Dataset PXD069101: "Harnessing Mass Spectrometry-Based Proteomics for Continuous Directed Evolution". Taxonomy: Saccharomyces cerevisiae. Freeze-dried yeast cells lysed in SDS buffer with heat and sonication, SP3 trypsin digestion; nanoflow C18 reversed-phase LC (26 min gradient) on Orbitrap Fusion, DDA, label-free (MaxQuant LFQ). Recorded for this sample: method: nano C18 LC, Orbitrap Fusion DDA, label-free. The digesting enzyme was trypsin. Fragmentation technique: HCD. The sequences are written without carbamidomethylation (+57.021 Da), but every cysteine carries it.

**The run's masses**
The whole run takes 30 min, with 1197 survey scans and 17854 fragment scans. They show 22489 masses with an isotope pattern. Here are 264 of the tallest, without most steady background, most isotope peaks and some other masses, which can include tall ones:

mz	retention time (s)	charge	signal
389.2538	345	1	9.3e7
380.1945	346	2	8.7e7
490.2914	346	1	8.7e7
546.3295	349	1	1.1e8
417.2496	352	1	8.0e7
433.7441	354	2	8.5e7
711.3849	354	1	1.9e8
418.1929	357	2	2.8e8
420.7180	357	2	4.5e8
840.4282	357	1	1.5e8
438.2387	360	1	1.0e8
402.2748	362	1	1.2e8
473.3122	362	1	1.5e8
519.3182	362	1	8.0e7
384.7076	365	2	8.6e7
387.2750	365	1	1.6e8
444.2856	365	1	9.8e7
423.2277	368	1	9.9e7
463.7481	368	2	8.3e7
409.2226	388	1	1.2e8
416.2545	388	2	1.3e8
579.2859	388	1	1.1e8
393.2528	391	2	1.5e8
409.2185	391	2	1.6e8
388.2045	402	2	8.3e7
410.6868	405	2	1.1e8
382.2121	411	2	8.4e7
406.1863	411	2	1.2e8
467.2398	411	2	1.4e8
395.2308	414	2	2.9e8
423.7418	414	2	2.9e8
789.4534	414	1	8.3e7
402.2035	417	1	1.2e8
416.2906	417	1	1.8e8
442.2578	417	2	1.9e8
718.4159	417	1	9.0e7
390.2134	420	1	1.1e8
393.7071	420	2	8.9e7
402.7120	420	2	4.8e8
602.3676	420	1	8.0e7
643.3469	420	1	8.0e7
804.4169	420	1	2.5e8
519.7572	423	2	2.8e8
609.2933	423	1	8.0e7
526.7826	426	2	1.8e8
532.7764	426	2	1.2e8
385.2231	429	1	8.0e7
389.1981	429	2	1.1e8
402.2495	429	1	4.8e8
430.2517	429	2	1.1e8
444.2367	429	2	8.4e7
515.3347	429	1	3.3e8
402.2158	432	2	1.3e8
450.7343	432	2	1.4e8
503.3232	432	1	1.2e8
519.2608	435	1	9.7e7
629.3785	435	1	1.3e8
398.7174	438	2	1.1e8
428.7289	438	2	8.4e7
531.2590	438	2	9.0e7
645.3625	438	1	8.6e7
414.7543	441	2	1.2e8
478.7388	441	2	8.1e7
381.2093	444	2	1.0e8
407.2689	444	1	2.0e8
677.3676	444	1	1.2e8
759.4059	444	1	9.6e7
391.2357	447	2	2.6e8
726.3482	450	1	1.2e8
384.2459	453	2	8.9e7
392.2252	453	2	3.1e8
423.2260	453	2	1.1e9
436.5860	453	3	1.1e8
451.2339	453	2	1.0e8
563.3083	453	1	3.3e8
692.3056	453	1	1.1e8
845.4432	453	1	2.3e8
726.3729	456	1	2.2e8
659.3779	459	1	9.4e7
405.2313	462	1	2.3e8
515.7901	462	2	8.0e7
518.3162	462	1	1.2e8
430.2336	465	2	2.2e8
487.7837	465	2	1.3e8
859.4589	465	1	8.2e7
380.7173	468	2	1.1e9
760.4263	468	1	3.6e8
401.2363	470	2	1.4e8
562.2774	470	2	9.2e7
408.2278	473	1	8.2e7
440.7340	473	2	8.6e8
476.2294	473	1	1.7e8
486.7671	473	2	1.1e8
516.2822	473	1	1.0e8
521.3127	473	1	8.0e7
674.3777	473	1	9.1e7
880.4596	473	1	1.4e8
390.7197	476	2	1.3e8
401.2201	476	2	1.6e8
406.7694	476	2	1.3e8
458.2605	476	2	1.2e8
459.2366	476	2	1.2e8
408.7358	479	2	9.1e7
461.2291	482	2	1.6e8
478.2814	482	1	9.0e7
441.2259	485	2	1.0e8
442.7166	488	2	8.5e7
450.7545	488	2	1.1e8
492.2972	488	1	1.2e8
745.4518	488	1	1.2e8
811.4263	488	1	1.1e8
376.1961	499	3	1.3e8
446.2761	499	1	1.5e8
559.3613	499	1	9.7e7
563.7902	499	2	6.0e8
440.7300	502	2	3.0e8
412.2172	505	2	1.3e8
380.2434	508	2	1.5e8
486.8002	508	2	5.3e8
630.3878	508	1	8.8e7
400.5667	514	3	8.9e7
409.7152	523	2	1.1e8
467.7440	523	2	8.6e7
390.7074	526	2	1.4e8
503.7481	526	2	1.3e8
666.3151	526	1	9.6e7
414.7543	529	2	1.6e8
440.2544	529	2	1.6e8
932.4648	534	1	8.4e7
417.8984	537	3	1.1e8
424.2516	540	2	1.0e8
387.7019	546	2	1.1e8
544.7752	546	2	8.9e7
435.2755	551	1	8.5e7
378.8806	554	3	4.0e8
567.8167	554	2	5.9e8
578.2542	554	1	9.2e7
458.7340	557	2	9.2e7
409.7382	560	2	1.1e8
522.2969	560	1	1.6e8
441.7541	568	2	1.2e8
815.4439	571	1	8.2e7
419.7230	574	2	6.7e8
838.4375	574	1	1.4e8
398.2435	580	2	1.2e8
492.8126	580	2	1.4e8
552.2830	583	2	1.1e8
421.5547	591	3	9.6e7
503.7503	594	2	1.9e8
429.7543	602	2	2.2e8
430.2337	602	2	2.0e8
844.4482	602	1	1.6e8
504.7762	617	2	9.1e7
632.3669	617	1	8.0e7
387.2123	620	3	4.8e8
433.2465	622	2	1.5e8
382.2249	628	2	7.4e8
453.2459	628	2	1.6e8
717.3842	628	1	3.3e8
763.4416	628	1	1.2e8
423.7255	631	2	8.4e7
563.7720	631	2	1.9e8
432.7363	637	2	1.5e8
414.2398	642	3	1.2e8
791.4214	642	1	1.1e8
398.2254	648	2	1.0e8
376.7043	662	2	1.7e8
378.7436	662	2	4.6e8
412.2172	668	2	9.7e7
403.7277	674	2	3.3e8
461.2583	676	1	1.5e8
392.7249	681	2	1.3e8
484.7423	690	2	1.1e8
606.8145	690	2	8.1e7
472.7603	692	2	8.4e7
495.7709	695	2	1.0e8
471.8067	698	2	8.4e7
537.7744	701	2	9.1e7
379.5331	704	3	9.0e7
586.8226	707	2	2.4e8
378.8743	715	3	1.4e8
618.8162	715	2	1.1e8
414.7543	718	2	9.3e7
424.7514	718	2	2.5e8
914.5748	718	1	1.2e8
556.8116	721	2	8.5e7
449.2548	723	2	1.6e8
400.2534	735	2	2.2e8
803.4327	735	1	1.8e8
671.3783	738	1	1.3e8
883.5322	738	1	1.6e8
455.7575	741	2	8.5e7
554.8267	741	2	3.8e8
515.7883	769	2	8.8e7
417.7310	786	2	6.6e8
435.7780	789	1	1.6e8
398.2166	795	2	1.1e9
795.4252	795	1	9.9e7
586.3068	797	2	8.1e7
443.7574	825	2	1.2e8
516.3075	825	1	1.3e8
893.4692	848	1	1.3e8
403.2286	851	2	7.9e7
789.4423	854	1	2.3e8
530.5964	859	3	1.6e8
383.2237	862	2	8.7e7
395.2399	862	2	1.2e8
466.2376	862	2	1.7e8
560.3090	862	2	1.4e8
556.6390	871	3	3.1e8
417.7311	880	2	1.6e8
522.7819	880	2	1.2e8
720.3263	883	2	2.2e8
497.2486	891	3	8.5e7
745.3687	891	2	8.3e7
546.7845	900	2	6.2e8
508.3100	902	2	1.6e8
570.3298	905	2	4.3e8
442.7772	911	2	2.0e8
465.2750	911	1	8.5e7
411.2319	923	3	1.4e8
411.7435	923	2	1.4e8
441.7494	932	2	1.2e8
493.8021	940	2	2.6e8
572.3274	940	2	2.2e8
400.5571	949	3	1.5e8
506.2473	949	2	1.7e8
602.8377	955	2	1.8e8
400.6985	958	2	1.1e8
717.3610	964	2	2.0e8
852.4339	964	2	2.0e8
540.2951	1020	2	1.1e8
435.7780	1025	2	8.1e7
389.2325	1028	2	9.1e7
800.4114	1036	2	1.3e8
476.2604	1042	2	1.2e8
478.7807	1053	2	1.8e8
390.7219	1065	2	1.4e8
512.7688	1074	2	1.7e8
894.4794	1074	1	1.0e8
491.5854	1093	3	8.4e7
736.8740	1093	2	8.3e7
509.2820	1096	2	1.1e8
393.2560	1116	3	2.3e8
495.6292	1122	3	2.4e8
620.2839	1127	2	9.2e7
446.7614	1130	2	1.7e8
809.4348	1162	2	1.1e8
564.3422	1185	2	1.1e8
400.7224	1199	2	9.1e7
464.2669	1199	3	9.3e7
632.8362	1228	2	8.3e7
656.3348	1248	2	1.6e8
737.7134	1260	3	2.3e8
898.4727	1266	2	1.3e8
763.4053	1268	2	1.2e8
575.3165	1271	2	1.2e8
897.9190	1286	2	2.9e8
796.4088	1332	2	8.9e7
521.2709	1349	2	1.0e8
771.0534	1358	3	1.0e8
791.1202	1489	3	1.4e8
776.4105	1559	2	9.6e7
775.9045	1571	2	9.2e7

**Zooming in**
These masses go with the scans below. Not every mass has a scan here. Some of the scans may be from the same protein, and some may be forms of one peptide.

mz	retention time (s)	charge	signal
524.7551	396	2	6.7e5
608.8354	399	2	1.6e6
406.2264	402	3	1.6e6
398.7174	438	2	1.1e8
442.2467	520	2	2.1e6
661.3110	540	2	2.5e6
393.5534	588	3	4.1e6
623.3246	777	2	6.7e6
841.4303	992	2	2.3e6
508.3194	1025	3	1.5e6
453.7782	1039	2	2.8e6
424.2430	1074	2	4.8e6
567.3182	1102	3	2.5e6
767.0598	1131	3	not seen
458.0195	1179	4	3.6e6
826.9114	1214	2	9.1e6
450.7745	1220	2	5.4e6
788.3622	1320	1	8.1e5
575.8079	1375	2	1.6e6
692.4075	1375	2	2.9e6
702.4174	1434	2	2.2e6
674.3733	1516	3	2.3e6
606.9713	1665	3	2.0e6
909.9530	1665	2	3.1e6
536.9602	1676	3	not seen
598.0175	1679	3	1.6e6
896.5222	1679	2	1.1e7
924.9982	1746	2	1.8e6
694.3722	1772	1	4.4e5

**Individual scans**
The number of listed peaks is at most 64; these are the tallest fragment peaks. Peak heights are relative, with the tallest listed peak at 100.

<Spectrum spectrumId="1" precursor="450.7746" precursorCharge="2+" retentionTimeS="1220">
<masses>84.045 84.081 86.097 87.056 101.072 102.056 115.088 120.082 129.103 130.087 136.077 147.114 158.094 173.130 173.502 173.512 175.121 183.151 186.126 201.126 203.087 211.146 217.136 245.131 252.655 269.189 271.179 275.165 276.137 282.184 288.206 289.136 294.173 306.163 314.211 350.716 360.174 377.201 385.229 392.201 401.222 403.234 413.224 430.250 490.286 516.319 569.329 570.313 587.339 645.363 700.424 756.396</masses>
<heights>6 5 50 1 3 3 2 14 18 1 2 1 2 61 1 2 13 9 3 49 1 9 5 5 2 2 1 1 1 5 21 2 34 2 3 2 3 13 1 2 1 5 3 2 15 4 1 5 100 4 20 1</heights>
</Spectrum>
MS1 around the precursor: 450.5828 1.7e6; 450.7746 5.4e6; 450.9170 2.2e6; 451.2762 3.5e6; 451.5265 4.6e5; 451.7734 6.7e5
Interpretation: SLLPLAMR
Conf.: 99%
Ion assignments: 175.121 = y1, 306.163 = y2, 377.201 = y3, 490.286 = y4, 587.339 = y5, 294.173 = y5++, 700.424 = y6, 350.716 = y6++, 201.126 = b2, 314.211 = b3, 158.094 = y1-NH3, 289.136 = y2-NH3, 360.174 = y3-NH3, 570.313 = y5-NH3, 173.130 = a2, 183.151 = internal-LP-CO, 203.087 = internal-AM, 211.146 = internal-LP, 282.184 = internal-PLA, 413.224 = internal-PLAM, 86.097 = imm L/I

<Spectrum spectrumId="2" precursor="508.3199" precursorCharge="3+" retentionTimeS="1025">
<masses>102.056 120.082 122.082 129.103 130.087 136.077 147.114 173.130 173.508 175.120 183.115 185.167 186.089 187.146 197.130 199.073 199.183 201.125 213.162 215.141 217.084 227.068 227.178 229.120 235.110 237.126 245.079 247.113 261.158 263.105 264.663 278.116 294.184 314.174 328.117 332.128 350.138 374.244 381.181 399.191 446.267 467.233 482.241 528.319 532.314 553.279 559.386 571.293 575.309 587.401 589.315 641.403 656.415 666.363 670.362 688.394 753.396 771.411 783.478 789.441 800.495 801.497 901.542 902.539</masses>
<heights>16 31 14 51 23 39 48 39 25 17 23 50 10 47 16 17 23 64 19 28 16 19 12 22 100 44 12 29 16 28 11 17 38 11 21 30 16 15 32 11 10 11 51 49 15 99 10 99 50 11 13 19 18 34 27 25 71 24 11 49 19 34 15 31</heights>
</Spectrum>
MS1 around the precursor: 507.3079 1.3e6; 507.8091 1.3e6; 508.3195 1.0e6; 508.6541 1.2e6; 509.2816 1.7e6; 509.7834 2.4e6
Interpretation: KVIGAVNTVIPLGNK
Conf.: 80%
Ion assignments: 147.114 = y1, 261.158 = y2, 528.319 = y5, 264.663 = y5++, 641.403 = y6, 783.478 = b8, 129.103 = y1-H2O, 130.087 = y1-NH3

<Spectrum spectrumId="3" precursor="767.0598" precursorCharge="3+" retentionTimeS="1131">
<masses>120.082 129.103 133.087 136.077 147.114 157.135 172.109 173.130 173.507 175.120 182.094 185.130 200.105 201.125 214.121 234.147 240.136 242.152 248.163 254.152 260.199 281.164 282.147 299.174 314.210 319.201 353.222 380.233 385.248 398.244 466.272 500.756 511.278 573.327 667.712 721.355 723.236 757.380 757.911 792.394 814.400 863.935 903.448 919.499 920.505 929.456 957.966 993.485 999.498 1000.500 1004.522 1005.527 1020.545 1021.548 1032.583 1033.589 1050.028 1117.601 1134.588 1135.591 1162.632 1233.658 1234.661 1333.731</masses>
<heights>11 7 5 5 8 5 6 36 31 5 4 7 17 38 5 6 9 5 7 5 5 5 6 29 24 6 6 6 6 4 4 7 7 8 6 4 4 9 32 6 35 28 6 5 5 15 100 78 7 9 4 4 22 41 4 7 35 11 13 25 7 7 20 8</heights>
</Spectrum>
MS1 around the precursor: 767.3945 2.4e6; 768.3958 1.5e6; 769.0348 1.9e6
Interpretation: SLLAGMVNSQNERDEVANPVR
Conf.: 90%
Ion assignments: 175.120 = y1, 757.380 = y13++, 814.400 = y14++, 863.935 = y15++, 929.456 = y16++, 957.966 = y17++, 993.485 = y18++, 1050.028 = y19++, 201.125 = b2, 314.210 = b3, 385.248 = b4, 173.130 = a2, 157.135 = internal-LA-CO, 185.130 = internal-LA, 214.121 = internal-VN, 242.152 = internal-LAG

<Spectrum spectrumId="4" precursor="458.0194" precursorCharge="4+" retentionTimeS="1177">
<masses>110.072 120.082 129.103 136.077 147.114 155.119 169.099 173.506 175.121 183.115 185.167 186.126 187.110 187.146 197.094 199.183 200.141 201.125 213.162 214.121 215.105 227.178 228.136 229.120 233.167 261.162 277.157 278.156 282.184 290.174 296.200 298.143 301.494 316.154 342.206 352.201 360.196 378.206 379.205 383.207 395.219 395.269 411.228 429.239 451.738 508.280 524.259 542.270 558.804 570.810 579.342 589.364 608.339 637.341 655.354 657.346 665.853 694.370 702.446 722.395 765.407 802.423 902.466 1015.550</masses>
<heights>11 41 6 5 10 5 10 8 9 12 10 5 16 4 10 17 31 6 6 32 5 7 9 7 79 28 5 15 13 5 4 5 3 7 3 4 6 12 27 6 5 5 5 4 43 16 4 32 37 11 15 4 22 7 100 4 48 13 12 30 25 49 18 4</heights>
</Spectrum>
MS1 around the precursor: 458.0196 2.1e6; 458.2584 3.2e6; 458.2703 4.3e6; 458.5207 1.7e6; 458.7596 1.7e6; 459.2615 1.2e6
Interpretation: unidentified

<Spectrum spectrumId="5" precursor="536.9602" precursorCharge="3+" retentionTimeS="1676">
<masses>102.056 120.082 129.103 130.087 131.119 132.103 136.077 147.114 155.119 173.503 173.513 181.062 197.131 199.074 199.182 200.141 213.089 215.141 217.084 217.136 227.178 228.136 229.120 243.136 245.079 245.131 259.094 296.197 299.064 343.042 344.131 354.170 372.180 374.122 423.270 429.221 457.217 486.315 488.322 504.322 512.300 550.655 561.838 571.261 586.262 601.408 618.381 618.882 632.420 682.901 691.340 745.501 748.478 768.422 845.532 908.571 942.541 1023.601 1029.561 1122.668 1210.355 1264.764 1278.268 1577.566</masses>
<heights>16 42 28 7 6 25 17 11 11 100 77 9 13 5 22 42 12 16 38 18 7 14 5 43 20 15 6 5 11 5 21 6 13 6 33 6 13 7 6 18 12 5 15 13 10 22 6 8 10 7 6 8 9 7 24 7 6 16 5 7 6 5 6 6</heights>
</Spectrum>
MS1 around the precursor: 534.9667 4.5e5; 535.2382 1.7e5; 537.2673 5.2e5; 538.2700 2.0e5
Interpretation: DEEIVDYIKPLFK
Conf.: 99%
Ion assignments: 147.114 = y1, 504.322 = y4, 632.420 = y5, 745.501 = y6, 908.571 = y7, 1023.601 = y8, 512.300 = y8++, 1122.668 = y9, 561.838 = y9++, 618.381 = y10++, 682.901 = y11++, 245.079 = b2, 374.122 = b3, 129.103 = y1-H2O, 130.087 = y1-NH3, 486.315 = y4-H2O, 217.084 = a2, 354.170 = internal-EEI-H2O, 372.180 = internal-EEI, 102.056 = imm E, 120.082 = imm F, 136.077 = imm Y, 618.882 = y10++ isotope

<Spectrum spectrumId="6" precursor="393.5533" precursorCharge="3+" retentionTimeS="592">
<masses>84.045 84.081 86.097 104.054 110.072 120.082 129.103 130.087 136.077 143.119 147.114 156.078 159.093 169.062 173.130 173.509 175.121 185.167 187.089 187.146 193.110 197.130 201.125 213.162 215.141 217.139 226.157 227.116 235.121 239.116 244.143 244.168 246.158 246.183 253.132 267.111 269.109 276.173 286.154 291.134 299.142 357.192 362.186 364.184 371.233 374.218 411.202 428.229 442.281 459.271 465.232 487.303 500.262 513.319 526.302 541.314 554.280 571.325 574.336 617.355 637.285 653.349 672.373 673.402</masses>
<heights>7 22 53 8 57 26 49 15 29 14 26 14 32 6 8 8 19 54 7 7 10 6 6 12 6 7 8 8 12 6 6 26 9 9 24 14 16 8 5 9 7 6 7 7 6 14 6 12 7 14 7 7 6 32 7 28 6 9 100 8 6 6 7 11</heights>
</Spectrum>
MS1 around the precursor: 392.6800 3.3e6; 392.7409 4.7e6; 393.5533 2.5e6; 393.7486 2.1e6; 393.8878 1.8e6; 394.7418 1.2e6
Interpretation: HMLTAVHELK
Conf.: 90%
Ion assignments: 147.114 = y1, 526.302 = y4, 269.109 = b2, 554.280 = b5, 653.349 = b6, 129.103 = y1-H2O, 130.087 = y1-NH3, 371.233 = y3-H2O, 364.184 = b3-H2O, 465.232 = b4-H2O, 84.045 = imm E-H2O, 84.081 = imm K-NH3, 86.097 = imm L/I, 104.054 = imm M, 110.072 = imm H

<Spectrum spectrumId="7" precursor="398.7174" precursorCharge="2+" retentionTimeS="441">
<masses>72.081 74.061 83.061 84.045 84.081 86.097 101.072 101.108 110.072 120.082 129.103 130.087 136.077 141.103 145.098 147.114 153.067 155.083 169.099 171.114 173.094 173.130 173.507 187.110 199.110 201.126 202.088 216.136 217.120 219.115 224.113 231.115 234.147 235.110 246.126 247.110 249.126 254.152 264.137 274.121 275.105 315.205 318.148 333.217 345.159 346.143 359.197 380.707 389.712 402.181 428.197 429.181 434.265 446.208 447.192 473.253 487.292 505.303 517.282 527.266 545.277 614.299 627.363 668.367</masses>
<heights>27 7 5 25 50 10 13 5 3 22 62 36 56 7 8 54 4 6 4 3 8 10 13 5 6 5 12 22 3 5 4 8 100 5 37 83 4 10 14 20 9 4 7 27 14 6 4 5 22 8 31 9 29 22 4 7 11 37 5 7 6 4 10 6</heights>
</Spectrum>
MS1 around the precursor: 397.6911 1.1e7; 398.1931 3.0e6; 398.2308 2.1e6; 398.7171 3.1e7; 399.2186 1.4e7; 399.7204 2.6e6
Interpretation: QYATVSK
Conf.: 99%
Ion assignments: 147.114 = y1, 234.147 = y2, 333.217 = y3, 434.265 = y4, 505.303 = y5, 668.367 = y6, 129.103 = y1-H2O, 130.087 = y1-NH3, 216.136 = y2-H2O, 217.120 = y2-NH3, 315.205 = y3-H2O, 487.292 = y5-H2O, 274.121 = b2-H2O, 275.105 = b2-NH3, 345.159 = b3-H2O, 346.143 = b3-NH3, 446.208 = b4-H2O, 447.192 = b4-NH3, 545.277 = b5-H2O, 101.072 = a1, 264.137 = a2, 389.712 = precursor-H2O++, 145.098 = internal-AT-CO, 155.083 = internal-AT-H2O, 169.099 = internal-VS-H2O, 173.094 = internal-AT, 173.130 = internal-TV-CO, 187.110 = internal-VS, 201.126 = internal-TV, 235.110 = internal-YA, 359.197 = internal-ATVS, 72.081 = imm V, 74.061 = imm T, 84.045 = imm Q-NH3, 84.081 = imm K-NH3, 101.108 = imm K, 136.077 = imm Y

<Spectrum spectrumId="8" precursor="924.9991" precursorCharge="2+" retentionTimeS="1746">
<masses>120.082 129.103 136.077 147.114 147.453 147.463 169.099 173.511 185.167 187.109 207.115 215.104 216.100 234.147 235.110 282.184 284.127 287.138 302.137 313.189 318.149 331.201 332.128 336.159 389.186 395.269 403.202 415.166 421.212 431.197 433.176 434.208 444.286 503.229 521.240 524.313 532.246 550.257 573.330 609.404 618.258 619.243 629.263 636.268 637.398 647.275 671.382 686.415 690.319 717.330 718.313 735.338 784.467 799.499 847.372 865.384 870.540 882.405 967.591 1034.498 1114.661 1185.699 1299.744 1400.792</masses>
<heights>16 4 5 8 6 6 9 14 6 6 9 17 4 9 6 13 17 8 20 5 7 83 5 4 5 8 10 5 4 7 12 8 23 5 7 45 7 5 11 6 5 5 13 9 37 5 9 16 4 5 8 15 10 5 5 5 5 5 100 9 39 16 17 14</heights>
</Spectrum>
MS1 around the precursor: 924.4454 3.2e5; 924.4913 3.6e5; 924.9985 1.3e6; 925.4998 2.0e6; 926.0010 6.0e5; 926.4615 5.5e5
Interpretation: VDSFTNAFPAILEIPSK
Conf.: 99%
Ion assignments: 147.114 = y1, 234.147 = y2, 331.201 = y3, 444.286 = y4, 573.330 = y5, 686.415 = y6, 799.499 = y7, 870.540 = y8, 967.591 = y9, 1114.661 = y10, 1185.699 = y11, 1299.744 = y12, 1400.792 = y13, 215.104 = b2, 302.137 = b3, 550.257 = b5, 735.338 = b7, 882.405 = b8, 129.103 = y1-H2O, 313.189 = y3-H2O, 284.127 = b3-H2O, 431.197 = b4-H2O, 532.246 = b5-H2O, 647.275 = b6-NH3, 717.330 = b7-H2O, 718.313 = b7-NH3, 865.384 = b8-NH3, 187.109 = a2, 169.099 = internal-PA, 207.115 = internal-SF-CO, 216.100 = internal-TN, 235.110 = internal-SF, 282.184 = internal-PAI, 287.138 = internal-TNA, 318.149 = internal-SFT-H2O, 336.159 = internal-SFT, 395.269 = internal-PAIL, 434.208 = internal-FTNA, 524.313 = internal-PAILE, 637.398 = internal-PAILEI, 120.082 = imm F

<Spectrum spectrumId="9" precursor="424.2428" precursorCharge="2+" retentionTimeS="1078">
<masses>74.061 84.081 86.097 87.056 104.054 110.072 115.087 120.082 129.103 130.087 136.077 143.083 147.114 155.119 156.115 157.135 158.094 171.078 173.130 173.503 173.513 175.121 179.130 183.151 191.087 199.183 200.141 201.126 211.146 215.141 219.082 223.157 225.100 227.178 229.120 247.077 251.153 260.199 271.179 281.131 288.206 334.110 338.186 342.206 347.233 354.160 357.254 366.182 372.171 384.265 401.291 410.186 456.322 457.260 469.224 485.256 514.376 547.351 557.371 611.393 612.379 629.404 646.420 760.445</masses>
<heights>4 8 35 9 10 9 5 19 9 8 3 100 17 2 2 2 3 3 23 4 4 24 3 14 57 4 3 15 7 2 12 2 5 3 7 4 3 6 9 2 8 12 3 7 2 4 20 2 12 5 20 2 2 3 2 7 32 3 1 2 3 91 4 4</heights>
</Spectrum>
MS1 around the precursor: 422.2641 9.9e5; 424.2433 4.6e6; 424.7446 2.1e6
Interpretation: SMDILLR
Conf.: 99%
Ion assignments: 175.121 = y1, 288.206 = y2, 401.291 = y3, 514.376 = y4, 629.404 = y5, 760.445 = y6, 219.082 = b2, 334.110 = b3, 158.094 = y1-NH3, 271.179 = y2-NH3, 384.265 = y3-NH3, 611.393 = y5-H2O, 612.379 = y5-NH3, 191.087 = a2, 199.183 = internal-IL-CO, 201.126 = internal-DI-CO, 227.178 = internal-IL, 229.120 = internal-DI, 247.077 = internal-MD, 342.206 = internal-DIL, 86.097 = imm L/I, 104.054 = imm M

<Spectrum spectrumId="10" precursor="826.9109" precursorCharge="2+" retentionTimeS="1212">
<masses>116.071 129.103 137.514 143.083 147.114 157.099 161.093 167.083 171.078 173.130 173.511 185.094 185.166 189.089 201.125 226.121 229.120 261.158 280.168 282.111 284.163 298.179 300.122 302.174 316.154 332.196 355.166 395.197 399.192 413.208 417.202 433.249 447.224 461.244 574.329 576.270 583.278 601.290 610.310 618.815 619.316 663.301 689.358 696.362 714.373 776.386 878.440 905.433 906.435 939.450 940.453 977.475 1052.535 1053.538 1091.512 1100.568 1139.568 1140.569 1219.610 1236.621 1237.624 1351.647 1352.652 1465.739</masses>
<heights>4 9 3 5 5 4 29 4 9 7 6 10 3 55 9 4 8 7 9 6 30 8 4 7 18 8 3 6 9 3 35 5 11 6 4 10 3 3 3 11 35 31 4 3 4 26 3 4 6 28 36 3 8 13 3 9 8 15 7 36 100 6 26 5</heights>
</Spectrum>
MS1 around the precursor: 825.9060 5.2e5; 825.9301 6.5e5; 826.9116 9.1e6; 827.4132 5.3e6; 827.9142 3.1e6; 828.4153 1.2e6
Interpretation: TSLDPSLYLSEDANK
Conf.: 99%
Ion assignments: 147.114 = y1, 261.158 = y2, 332.196 = y3, 447.224 = y4, 576.270 = y5, 663.301 = y6, 776.386 = y7, 939.450 = y8, 1052.535 = y9, 1139.568 = y10, 1236.621 = y11, 618.815 = y11++, 1351.647 = y12, 189.089 = b2, 302.174 = b3, 417.202 = b4, 601.290 = b6, 714.373 = b7, 129.103 = y1-H2O, 171.078 = b2-H2O, 284.163 = b3-H2O, 399.192 = b4-H2O, 583.278 = b6-H2O, 696.362 = b7-H2O, 161.093 = a2, 157.099 = internal-PS-CO, 167.083 = internal-PS-H2O, 173.130 = internal-SL-CO, 185.094 = internal-PS, 201.125 = internal-SL, 229.120 = internal-LD, 280.168 = internal-PSL-H2O, 282.111 = internal-DPS-H2O, 298.179 = internal-PSL, 300.122 = internal-DPS, 316.154 = internal-SLD, 413.208 = internal-SLDP, 461.244 = internal-PSLY, 574.329 = internal-PSLYL

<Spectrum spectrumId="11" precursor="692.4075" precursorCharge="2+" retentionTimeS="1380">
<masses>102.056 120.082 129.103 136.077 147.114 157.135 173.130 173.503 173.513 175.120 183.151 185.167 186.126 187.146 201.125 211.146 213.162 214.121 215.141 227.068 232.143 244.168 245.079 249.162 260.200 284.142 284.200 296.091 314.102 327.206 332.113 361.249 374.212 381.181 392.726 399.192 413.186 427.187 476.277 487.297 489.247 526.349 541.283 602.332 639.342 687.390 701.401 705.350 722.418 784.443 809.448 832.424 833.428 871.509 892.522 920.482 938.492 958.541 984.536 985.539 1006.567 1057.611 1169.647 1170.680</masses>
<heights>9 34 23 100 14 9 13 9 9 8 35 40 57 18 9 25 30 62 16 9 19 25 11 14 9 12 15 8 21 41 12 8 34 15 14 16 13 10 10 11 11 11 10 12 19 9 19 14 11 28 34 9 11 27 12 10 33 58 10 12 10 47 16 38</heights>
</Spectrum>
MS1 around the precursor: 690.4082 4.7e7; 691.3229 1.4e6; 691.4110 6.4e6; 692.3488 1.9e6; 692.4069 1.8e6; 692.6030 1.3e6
Interpretation: NVIVSGIVLAADGR
Conf.: 99%
Ion assignments: 175.120 = y1, 232.143 = y2, 489.247 = y5, 602.332 = y6, 701.401 = y7, 871.509 = y9, 958.541 = y10, 1057.611 = y11, 214.121 = b2, 327.206 = b3, 186.126 = a2, 284.200 = internal-VLA

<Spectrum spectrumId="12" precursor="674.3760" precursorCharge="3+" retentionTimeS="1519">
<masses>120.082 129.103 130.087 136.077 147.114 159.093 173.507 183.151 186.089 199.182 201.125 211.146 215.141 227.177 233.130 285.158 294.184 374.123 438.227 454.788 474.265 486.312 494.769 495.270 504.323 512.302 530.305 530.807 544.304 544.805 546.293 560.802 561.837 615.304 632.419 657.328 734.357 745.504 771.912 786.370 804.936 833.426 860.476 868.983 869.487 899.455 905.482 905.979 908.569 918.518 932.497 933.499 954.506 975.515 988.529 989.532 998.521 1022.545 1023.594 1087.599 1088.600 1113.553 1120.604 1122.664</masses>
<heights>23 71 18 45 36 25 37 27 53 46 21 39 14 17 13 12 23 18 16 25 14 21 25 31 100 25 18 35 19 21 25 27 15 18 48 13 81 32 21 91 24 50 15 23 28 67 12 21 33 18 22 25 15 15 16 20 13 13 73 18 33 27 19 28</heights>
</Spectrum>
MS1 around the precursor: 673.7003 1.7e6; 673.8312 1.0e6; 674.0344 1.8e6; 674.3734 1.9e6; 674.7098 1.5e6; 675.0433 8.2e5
Against scan 5, the neutral mass is about 412.25 Da heavier. Shared peaks include that scan's y4, y5, y6, y7, y8, y8++, y9 and y9++. Moved by the same mass: that scan's b2 to 657.328 (b6 here), b3 to 786.370 (b7 here).
Interpretation: ANVKDEEIVDYIKPLFK
Conf.: 99%
Ion assignments: 147.114 = y1, 294.184 = y2, 504.323 = y4, 632.419 = y5, 745.504 = y6, 908.569 = y7, 454.788 = y7++, 1023.594 = y8, 512.302 = y8++, 1122.664 = y9, 561.837 = y9++, 804.936 = y13++, 868.983 = y14++, 918.518 = y15++, 186.089 = b2, 285.158 = b3, 657.328 = b6, 786.370 = b7, 899.455 = b8, 998.521 = b9, 1113.553 = b10, 129.103 = y1-H2O, 130.087 = y1-NH3, 486.312 = y4-H2O, 860.476 = y14-NH3++, 183.151 = internal-PL-CO, 211.146 = internal-PL, 374.123 = internal-DEE, 120.082 = imm F, 136.077 = imm Y, 869.487 = y14++ isotope

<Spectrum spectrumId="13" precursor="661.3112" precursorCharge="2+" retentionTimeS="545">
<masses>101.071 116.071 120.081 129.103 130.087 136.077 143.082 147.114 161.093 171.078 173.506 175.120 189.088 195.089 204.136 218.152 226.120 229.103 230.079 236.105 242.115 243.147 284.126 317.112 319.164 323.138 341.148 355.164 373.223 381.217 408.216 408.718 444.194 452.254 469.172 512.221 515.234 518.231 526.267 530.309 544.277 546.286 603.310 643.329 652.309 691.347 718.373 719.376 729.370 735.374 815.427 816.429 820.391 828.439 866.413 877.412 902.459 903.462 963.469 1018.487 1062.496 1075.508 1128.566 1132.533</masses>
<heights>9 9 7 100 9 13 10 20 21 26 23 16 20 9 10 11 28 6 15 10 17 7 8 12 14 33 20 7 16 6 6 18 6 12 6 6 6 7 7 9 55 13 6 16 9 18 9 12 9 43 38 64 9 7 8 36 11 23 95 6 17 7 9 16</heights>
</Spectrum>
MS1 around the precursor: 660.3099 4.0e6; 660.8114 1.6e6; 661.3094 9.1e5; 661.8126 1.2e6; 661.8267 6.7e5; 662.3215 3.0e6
Interpretation: STAGQGEFPQDGK
Conf.: 99%
Ion assignments: 147.114 = y1, 204.136 = y2, 319.164 = y3, 544.277 = y5, 691.347 = y6, 820.391 = y7, 877.412 = y8, 1062.496 = y10, 189.088 = b2, 129.103 = y1-H2O, 130.087 = y1-NH3, 526.267 = y5-H2O, 171.078 = b2-H2O, 242.115 = b3-H2O, 161.093 = a2, 652.309 = precursor-H2O++, 341.148 = internal-PQD, 101.071 = imm Q, 120.081 = imm F

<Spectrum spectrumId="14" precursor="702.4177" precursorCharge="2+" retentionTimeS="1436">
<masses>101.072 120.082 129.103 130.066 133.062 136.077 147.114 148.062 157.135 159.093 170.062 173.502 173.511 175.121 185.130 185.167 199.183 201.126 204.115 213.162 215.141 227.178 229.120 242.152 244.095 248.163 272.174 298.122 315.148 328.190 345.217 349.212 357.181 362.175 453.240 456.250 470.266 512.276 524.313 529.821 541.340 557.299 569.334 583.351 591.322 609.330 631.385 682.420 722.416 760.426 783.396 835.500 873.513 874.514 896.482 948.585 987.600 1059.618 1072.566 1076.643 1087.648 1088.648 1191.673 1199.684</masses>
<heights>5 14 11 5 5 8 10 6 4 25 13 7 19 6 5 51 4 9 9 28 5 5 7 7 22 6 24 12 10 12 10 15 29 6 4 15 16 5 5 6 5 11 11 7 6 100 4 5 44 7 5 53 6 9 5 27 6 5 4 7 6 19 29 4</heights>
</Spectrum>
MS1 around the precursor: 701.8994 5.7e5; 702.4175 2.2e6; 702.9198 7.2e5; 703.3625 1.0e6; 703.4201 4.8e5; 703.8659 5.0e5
Interpretation: VLDQLLLPYTTK
Conf.: 99%
Ion assignments: 147.114 = y1, 248.163 = y2, 349.212 = y3, 512.276 = y4, 609.330 = y5, 722.416 = y6, 835.500 = y7, 948.585 = y8, 1076.643 = y9, 1191.673 = y10, 213.162 = b2, 328.190 = b3, 456.250 = b4, 569.334 = b5, 682.420 = b6, 129.103 = y1-H2O, 591.322 = y5-H2O, 1059.618 = y9-NH3, 529.821 = y9-H2O++, 185.167 = a2, 541.340 = a5, 199.183 = internal-LL-CO, 201.126 = internal-LD-CO, 227.178 = internal-LL, 229.120 = internal-LD, 242.152 = internal-QL, 244.095 = internal-DQ, 357.181 = internal-LDQ, 362.175 = internal-PYT, 470.266 = internal-LDQL, 101.072 = imm Q, 136.077 = imm Y
Likely also present: WQTLIEANVTVK/2 at m/z 701.40, with 315.148 = b2, 631.385 = y6, 760.426 = y7, 873.513 = y8, 1087.648 = y10

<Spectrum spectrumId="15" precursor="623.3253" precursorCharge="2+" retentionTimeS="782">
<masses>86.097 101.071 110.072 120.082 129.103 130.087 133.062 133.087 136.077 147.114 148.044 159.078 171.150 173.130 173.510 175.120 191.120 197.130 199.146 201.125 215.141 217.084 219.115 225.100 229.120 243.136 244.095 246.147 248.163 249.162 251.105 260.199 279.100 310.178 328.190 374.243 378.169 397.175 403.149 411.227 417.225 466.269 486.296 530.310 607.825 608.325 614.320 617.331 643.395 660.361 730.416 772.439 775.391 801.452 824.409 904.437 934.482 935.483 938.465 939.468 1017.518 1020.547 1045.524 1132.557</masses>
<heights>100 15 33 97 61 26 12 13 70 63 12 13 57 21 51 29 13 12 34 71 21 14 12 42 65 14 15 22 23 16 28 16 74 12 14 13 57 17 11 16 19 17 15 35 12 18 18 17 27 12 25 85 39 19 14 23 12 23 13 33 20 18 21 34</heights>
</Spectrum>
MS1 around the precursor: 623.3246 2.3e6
Interpretation: ISDEAINENLK
Conf.: 99%
Ion assignments: 147.114 = y1, 260.199 = y2, 374.243 = y3, 617.331 = y5, 730.416 = y6, 801.452 = y7, 1045.524 = y9, 1132.557 = y10, 201.125 = b2, 129.103 = y1-H2O, 130.087 = y1-NH3, 173.130 = a2, 614.320 = precursor-H2O++, 403.149 = internal-SDEA, 86.097 = imm L/I

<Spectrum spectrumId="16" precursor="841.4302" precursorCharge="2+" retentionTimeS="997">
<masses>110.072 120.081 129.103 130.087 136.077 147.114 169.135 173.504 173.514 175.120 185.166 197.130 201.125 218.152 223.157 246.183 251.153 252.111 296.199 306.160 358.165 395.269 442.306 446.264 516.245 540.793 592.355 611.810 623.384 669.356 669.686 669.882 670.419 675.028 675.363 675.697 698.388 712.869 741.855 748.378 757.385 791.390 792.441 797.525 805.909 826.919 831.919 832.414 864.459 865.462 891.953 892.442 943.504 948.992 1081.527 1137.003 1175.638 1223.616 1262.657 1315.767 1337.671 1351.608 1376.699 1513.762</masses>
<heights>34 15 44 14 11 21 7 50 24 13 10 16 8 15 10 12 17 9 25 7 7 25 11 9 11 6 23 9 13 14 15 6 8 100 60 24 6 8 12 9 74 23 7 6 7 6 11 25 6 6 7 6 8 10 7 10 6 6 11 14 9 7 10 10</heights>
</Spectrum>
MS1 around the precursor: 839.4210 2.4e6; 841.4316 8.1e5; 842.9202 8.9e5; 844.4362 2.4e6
Interpretation: APHNSGTELSLDELAK
Conf.: 98%
Ion assignments: 147.114 = y1, 218.152 = y2, 1262.657 = y12, 1376.699 = y13, 1513.762 = y14, 757.385 = y14++, 805.909 = y15++, 306.160 = b3, 129.103 = y1-H2O, 130.087 = y1-NH3, 201.125 = y2-NH3, 748.378 = y14-H2O++, 358.165 = internal-LDE, 110.072 = imm H

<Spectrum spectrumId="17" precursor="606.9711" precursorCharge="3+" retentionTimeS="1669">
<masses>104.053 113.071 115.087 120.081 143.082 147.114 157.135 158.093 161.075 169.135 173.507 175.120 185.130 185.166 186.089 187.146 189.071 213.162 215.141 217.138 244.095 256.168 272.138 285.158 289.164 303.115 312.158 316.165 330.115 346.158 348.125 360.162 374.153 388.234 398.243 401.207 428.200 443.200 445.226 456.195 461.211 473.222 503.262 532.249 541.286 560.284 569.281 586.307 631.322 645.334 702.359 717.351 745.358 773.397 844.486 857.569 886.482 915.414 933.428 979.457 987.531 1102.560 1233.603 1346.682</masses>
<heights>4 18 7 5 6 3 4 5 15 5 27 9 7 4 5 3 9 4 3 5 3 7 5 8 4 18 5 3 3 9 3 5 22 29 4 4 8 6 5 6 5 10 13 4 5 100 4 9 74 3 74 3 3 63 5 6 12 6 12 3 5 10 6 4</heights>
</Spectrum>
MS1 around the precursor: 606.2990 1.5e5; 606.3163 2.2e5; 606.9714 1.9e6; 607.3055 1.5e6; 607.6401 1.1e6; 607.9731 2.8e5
Interpretation: GMNAVLMDTLAAAGDVNR
Conf.: 99%
Ion assignments: 175.120 = y1, 289.164 = y2, 388.234 = y3, 503.262 = y4, 560.284 = y5, 631.322 = y6, 316.165 = y6++, 702.359 = y7, 773.397 = y8, 886.482 = y9, 987.531 = y10, 1102.560 = y11, 1233.603 = y12, 1346.682 = y13, 189.071 = b2, 303.115 = b3, 374.153 = b4, 473.222 = b5, 586.307 = b6, 717.351 = b7, 933.428 = b9, 158.093 = y1-NH3, 272.138 = y2-NH3, 456.195 = b5-NH3, 569.281 = b6-NH3, 915.414 = b9-H2O, 161.075 = a2, 346.158 = a4, 445.226 = a5, 115.087 = internal-AA-CO, 143.082 = internal-AA, 157.135 = internal-LA-CO, 185.130 = internal-LA, 185.166 = internal-VL-CO, 186.089 = internal-NA, 187.146 = internal-TL-CO, 213.162 = internal-VL, 215.141 = internal-TL, 244.095 = internal-AGD, 256.168 = internal-LAA, 285.158 = internal-NAV, 330.115 = internal-MDT-H2O, 348.125 = internal-MDT, 360.162 = internal-LMD, 398.243 = internal-NAVL, 401.207 = internal-DTLA, 461.211 = internal-LMDT, 104.053 = imm M

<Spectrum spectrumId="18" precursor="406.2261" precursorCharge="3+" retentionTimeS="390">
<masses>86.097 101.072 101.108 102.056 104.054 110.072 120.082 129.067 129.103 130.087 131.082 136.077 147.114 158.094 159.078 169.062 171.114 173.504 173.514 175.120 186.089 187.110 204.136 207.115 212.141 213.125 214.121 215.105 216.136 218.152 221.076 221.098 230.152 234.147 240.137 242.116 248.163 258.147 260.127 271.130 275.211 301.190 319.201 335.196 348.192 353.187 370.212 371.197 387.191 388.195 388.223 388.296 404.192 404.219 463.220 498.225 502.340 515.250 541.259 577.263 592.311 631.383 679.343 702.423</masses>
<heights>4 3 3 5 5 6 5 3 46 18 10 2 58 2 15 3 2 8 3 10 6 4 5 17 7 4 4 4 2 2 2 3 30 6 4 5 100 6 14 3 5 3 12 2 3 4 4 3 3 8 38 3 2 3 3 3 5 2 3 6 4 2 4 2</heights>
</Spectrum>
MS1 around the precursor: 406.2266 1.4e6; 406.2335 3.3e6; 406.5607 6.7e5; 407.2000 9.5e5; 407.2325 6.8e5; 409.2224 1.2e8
Interpretation: KEEQAENLKK
Conf.: 99%
Ion assignments: 147.114 = y1, 275.211 = y2, 388.296 = y3, 502.340 = y4, 631.383 = y5, 702.423 = y6, 258.147 = b2, 387.191 = b3, 515.250 = b4, 129.103 = y1-H2O, 130.087 = y1-NH3, 240.137 = b2-H2O, 498.225 = b4-NH3, 463.220 = b8-NH3++, 101.108 = a1, 230.152 = a2, 86.097 = imm L/I, 101.072 = imm Q, 102.056 = imm E

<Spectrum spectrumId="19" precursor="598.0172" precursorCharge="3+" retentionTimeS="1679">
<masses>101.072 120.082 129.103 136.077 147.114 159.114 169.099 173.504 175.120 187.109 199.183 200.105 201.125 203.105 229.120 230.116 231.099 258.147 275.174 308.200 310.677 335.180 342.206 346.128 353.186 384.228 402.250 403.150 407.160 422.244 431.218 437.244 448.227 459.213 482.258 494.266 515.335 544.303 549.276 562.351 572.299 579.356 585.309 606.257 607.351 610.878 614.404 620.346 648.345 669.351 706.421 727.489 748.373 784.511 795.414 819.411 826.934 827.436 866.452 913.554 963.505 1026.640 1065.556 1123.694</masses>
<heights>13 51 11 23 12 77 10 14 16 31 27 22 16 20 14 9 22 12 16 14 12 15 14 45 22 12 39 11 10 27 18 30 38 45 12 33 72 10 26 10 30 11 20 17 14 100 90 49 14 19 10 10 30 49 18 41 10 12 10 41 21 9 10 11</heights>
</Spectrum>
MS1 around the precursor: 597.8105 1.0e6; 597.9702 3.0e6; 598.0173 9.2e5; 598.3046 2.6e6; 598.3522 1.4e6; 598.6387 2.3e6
Interpretation: TEDIIPPLEGIVIVQR
Conf.: 99%
Ion assignments: 175.120 = y1, 402.250 = y3, 515.335 = y4, 614.404 = y5, 727.489 = y6, 784.511 = y7, 913.554 = y8, 1026.640 = y9, 1123.694 = y10, 562.351 = y10++, 610.878 = y11++, 231.099 = b2, 346.128 = b3, 459.213 = b4, 572.299 = b5, 669.351 = b6, 1065.556 = b10, 203.105 = a2, 431.218 = a4, 544.303 = a5, 201.125 = internal-DI-CO, 229.120 = internal-DI, 308.200 = internal-IPP, 342.206 = internal-DII, 437.244 = internal-PPLE, 494.266 = internal-PPLEG, 607.351 = internal-PPLEGI, 101.072 = imm Q

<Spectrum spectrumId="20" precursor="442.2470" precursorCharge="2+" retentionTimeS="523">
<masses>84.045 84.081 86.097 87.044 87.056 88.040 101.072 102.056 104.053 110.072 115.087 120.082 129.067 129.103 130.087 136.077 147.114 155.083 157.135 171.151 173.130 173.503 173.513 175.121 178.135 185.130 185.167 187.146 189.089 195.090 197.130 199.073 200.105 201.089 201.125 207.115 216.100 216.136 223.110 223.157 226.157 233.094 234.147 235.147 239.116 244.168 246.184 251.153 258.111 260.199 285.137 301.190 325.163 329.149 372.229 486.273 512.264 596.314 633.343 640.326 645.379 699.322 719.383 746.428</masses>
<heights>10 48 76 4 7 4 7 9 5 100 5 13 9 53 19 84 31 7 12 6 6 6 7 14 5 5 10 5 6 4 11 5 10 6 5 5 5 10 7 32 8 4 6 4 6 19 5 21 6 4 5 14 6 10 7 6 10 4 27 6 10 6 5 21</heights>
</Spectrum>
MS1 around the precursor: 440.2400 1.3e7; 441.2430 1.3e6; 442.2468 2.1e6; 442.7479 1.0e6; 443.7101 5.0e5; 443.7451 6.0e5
Interpretation: HLFNAGPK
Conf.: 99%
Ion assignments: 147.114 = y1, 244.168 = y2, 301.190 = y3, 372.229 = y4, 486.273 = y5, 633.343 = y6, 746.428 = y7, 251.153 = b2, 512.264 = b4, 640.326 = b6, 129.103 = y1-H2O, 130.087 = y1-NH3, 226.157 = y2-H2O, 223.157 = a2, 101.072 = internal-AG-CO, 129.067 = internal-AG, 155.083 = internal-GP, 84.081 = imm K-NH3, 86.097 = imm L/I, 87.056 = imm N, 110.072 = imm H, 120.082 = imm F

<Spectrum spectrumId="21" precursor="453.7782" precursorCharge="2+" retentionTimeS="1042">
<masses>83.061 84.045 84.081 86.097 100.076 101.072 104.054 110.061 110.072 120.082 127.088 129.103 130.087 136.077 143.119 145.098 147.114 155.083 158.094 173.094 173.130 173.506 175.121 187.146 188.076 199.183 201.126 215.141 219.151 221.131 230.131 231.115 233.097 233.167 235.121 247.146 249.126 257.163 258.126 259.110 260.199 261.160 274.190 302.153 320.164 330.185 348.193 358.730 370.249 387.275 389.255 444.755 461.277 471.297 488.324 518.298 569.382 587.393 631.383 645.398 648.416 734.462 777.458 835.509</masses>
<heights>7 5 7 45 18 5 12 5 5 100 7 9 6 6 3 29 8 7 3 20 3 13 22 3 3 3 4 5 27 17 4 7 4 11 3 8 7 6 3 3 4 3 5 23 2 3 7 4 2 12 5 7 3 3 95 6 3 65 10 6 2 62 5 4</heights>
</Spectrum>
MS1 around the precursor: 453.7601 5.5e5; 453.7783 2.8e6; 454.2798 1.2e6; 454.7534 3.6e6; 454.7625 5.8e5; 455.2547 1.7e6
Interpretation: ATFVTLVR
Conf.: 99%
Ion assignments: 175.121 = y1, 274.190 = y2, 387.275 = y3, 488.324 = y4, 587.393 = y5, 734.462 = y6, 835.509 = y7, 173.094 = b2, 320.164 = b3, 158.094 = y1-NH3, 257.163 = y2-NH3, 370.249 = y3-NH3, 471.297 = y4-NH3, 569.382 = y5-H2O, 358.730 = y6-H2O++, 155.083 = b2-H2O, 302.153 = b3-H2O, 145.098 = a2, 173.130 = internal-VT-CO, 187.146 = internal-TL-CO, 201.126 = internal-VT, 215.141 = internal-TL, 219.151 = internal-FV-CO, 221.131 = internal-TF-CO, 231.115 = internal-TF-H2O, 247.146 = internal-FV, 249.126 = internal-TF, 330.185 = internal-TFV-H2O, 348.193 = internal-TFV, 461.277 = internal-FVTL, 86.097 = imm L/I, 120.082 = imm F

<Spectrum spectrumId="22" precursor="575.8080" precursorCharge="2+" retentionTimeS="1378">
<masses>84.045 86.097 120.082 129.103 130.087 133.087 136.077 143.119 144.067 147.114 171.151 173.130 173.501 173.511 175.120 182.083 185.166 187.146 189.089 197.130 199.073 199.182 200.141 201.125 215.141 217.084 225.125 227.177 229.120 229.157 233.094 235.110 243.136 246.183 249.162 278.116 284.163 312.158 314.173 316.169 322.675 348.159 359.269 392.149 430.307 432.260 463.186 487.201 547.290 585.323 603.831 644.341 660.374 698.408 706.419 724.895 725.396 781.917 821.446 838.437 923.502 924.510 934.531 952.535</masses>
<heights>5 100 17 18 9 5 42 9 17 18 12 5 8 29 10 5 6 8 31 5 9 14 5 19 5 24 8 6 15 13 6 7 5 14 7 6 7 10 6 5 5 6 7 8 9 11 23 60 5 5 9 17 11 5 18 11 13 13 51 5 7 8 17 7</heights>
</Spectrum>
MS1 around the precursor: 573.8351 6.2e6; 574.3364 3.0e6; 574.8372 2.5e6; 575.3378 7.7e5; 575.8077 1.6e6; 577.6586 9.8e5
Interpretation: DTIDFEAIVK
Conf.: 99%
Ion assignments: 147.114 = y1, 246.183 = y2, 359.269 = y3, 430.307 = y4, 706.419 = y6, 821.446 = y7, 934.531 = y8, 217.084 = b2, 129.103 = y1-H2O, 130.087 = y1-NH3, 229.157 = y2-NH3, 199.073 = b2-H2O, 312.158 = b3-H2O, 189.089 = a2, 314.173 = internal-EAI, 348.159 = internal-FEA, 392.149 = internal-DFE, 463.186 = internal-DFEA, 84.045 = imm E-H2O, 86.097 = imm L/I, 120.082 = imm F

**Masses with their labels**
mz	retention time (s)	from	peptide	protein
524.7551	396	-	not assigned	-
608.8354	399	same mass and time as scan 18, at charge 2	KEEQAENLKK	NOP7
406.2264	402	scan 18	KEEQAENLKK	NOP7
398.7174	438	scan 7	QYATVSK	RPL34A (or a close relative)
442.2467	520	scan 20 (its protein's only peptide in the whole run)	HLFNAGPK	IMP4 (rests on one peptide)
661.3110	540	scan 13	STAGQGEFPQDGK	MET5
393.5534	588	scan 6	HMLTAVHELK	ARO1
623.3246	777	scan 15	ISDEAINENLK	MYO5
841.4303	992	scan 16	APHNSGTELSLDELAK	ADI1
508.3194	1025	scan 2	KVIGAVNTVIPLGNK (uncertain)	ARO1, if the peptide is right
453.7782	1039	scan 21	ATFVTLVR	KTR1
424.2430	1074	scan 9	SMDILLR	BIO3
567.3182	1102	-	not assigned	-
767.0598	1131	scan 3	SLLAGMVNSQNERDEVANPVR	ARO1
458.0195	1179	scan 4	not assigned	-
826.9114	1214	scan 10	TSLDPSLYLSEDANK	MET5
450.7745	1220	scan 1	SLLPLAMR	MET3
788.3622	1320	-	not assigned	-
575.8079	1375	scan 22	DTIDFEAIVK	ILS1
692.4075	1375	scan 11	NVIVSGIVLAADGR	ILS1
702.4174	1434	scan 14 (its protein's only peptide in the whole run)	VLDQLLLPYTTK	MRI1 (rests on one peptide)
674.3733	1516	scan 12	ANVKDEEIVDYIKPLFK	MET5
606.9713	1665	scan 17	GMNAVLMDTLAAAGDVNR	MET5
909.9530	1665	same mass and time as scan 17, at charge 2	GMNAVLMDTLAAAGDVNR	MET5
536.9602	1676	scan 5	DEEIVDYIKPLFK	MET5
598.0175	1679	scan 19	TEDIIPPLEGIVIVQR	MET5
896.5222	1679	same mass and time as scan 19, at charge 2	TEDIIPPLEGIVIVQR	MET5
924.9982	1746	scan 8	VDSFTNAFPAILEIPSK	VMA7
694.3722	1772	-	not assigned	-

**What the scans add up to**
- Scans 3 and 6: 2 peptides of Pentafunctional AROM polypeptide (ARO1, P08566). These scans cover residues 455-464 and 827-847 of its 1588 residues. Scan 2 may belong here too.
- Scans 5, 10, 12, 13, 17 and 19: 6 peptides of Sulfite reductase [NADPH] subunit beta (MET5, P47169). These scans cover residues 401-415, 735-747, 967-984, 1140-1155 and 1386-1402 of its 1442 residues.
- Scans 11 and 22: 2 peptides of Isoleucine--tRNA ligase, cytoplasmic (ILS1, P09436). These scans cover residues 588-601 and 1019-1028 of its 1072 residues.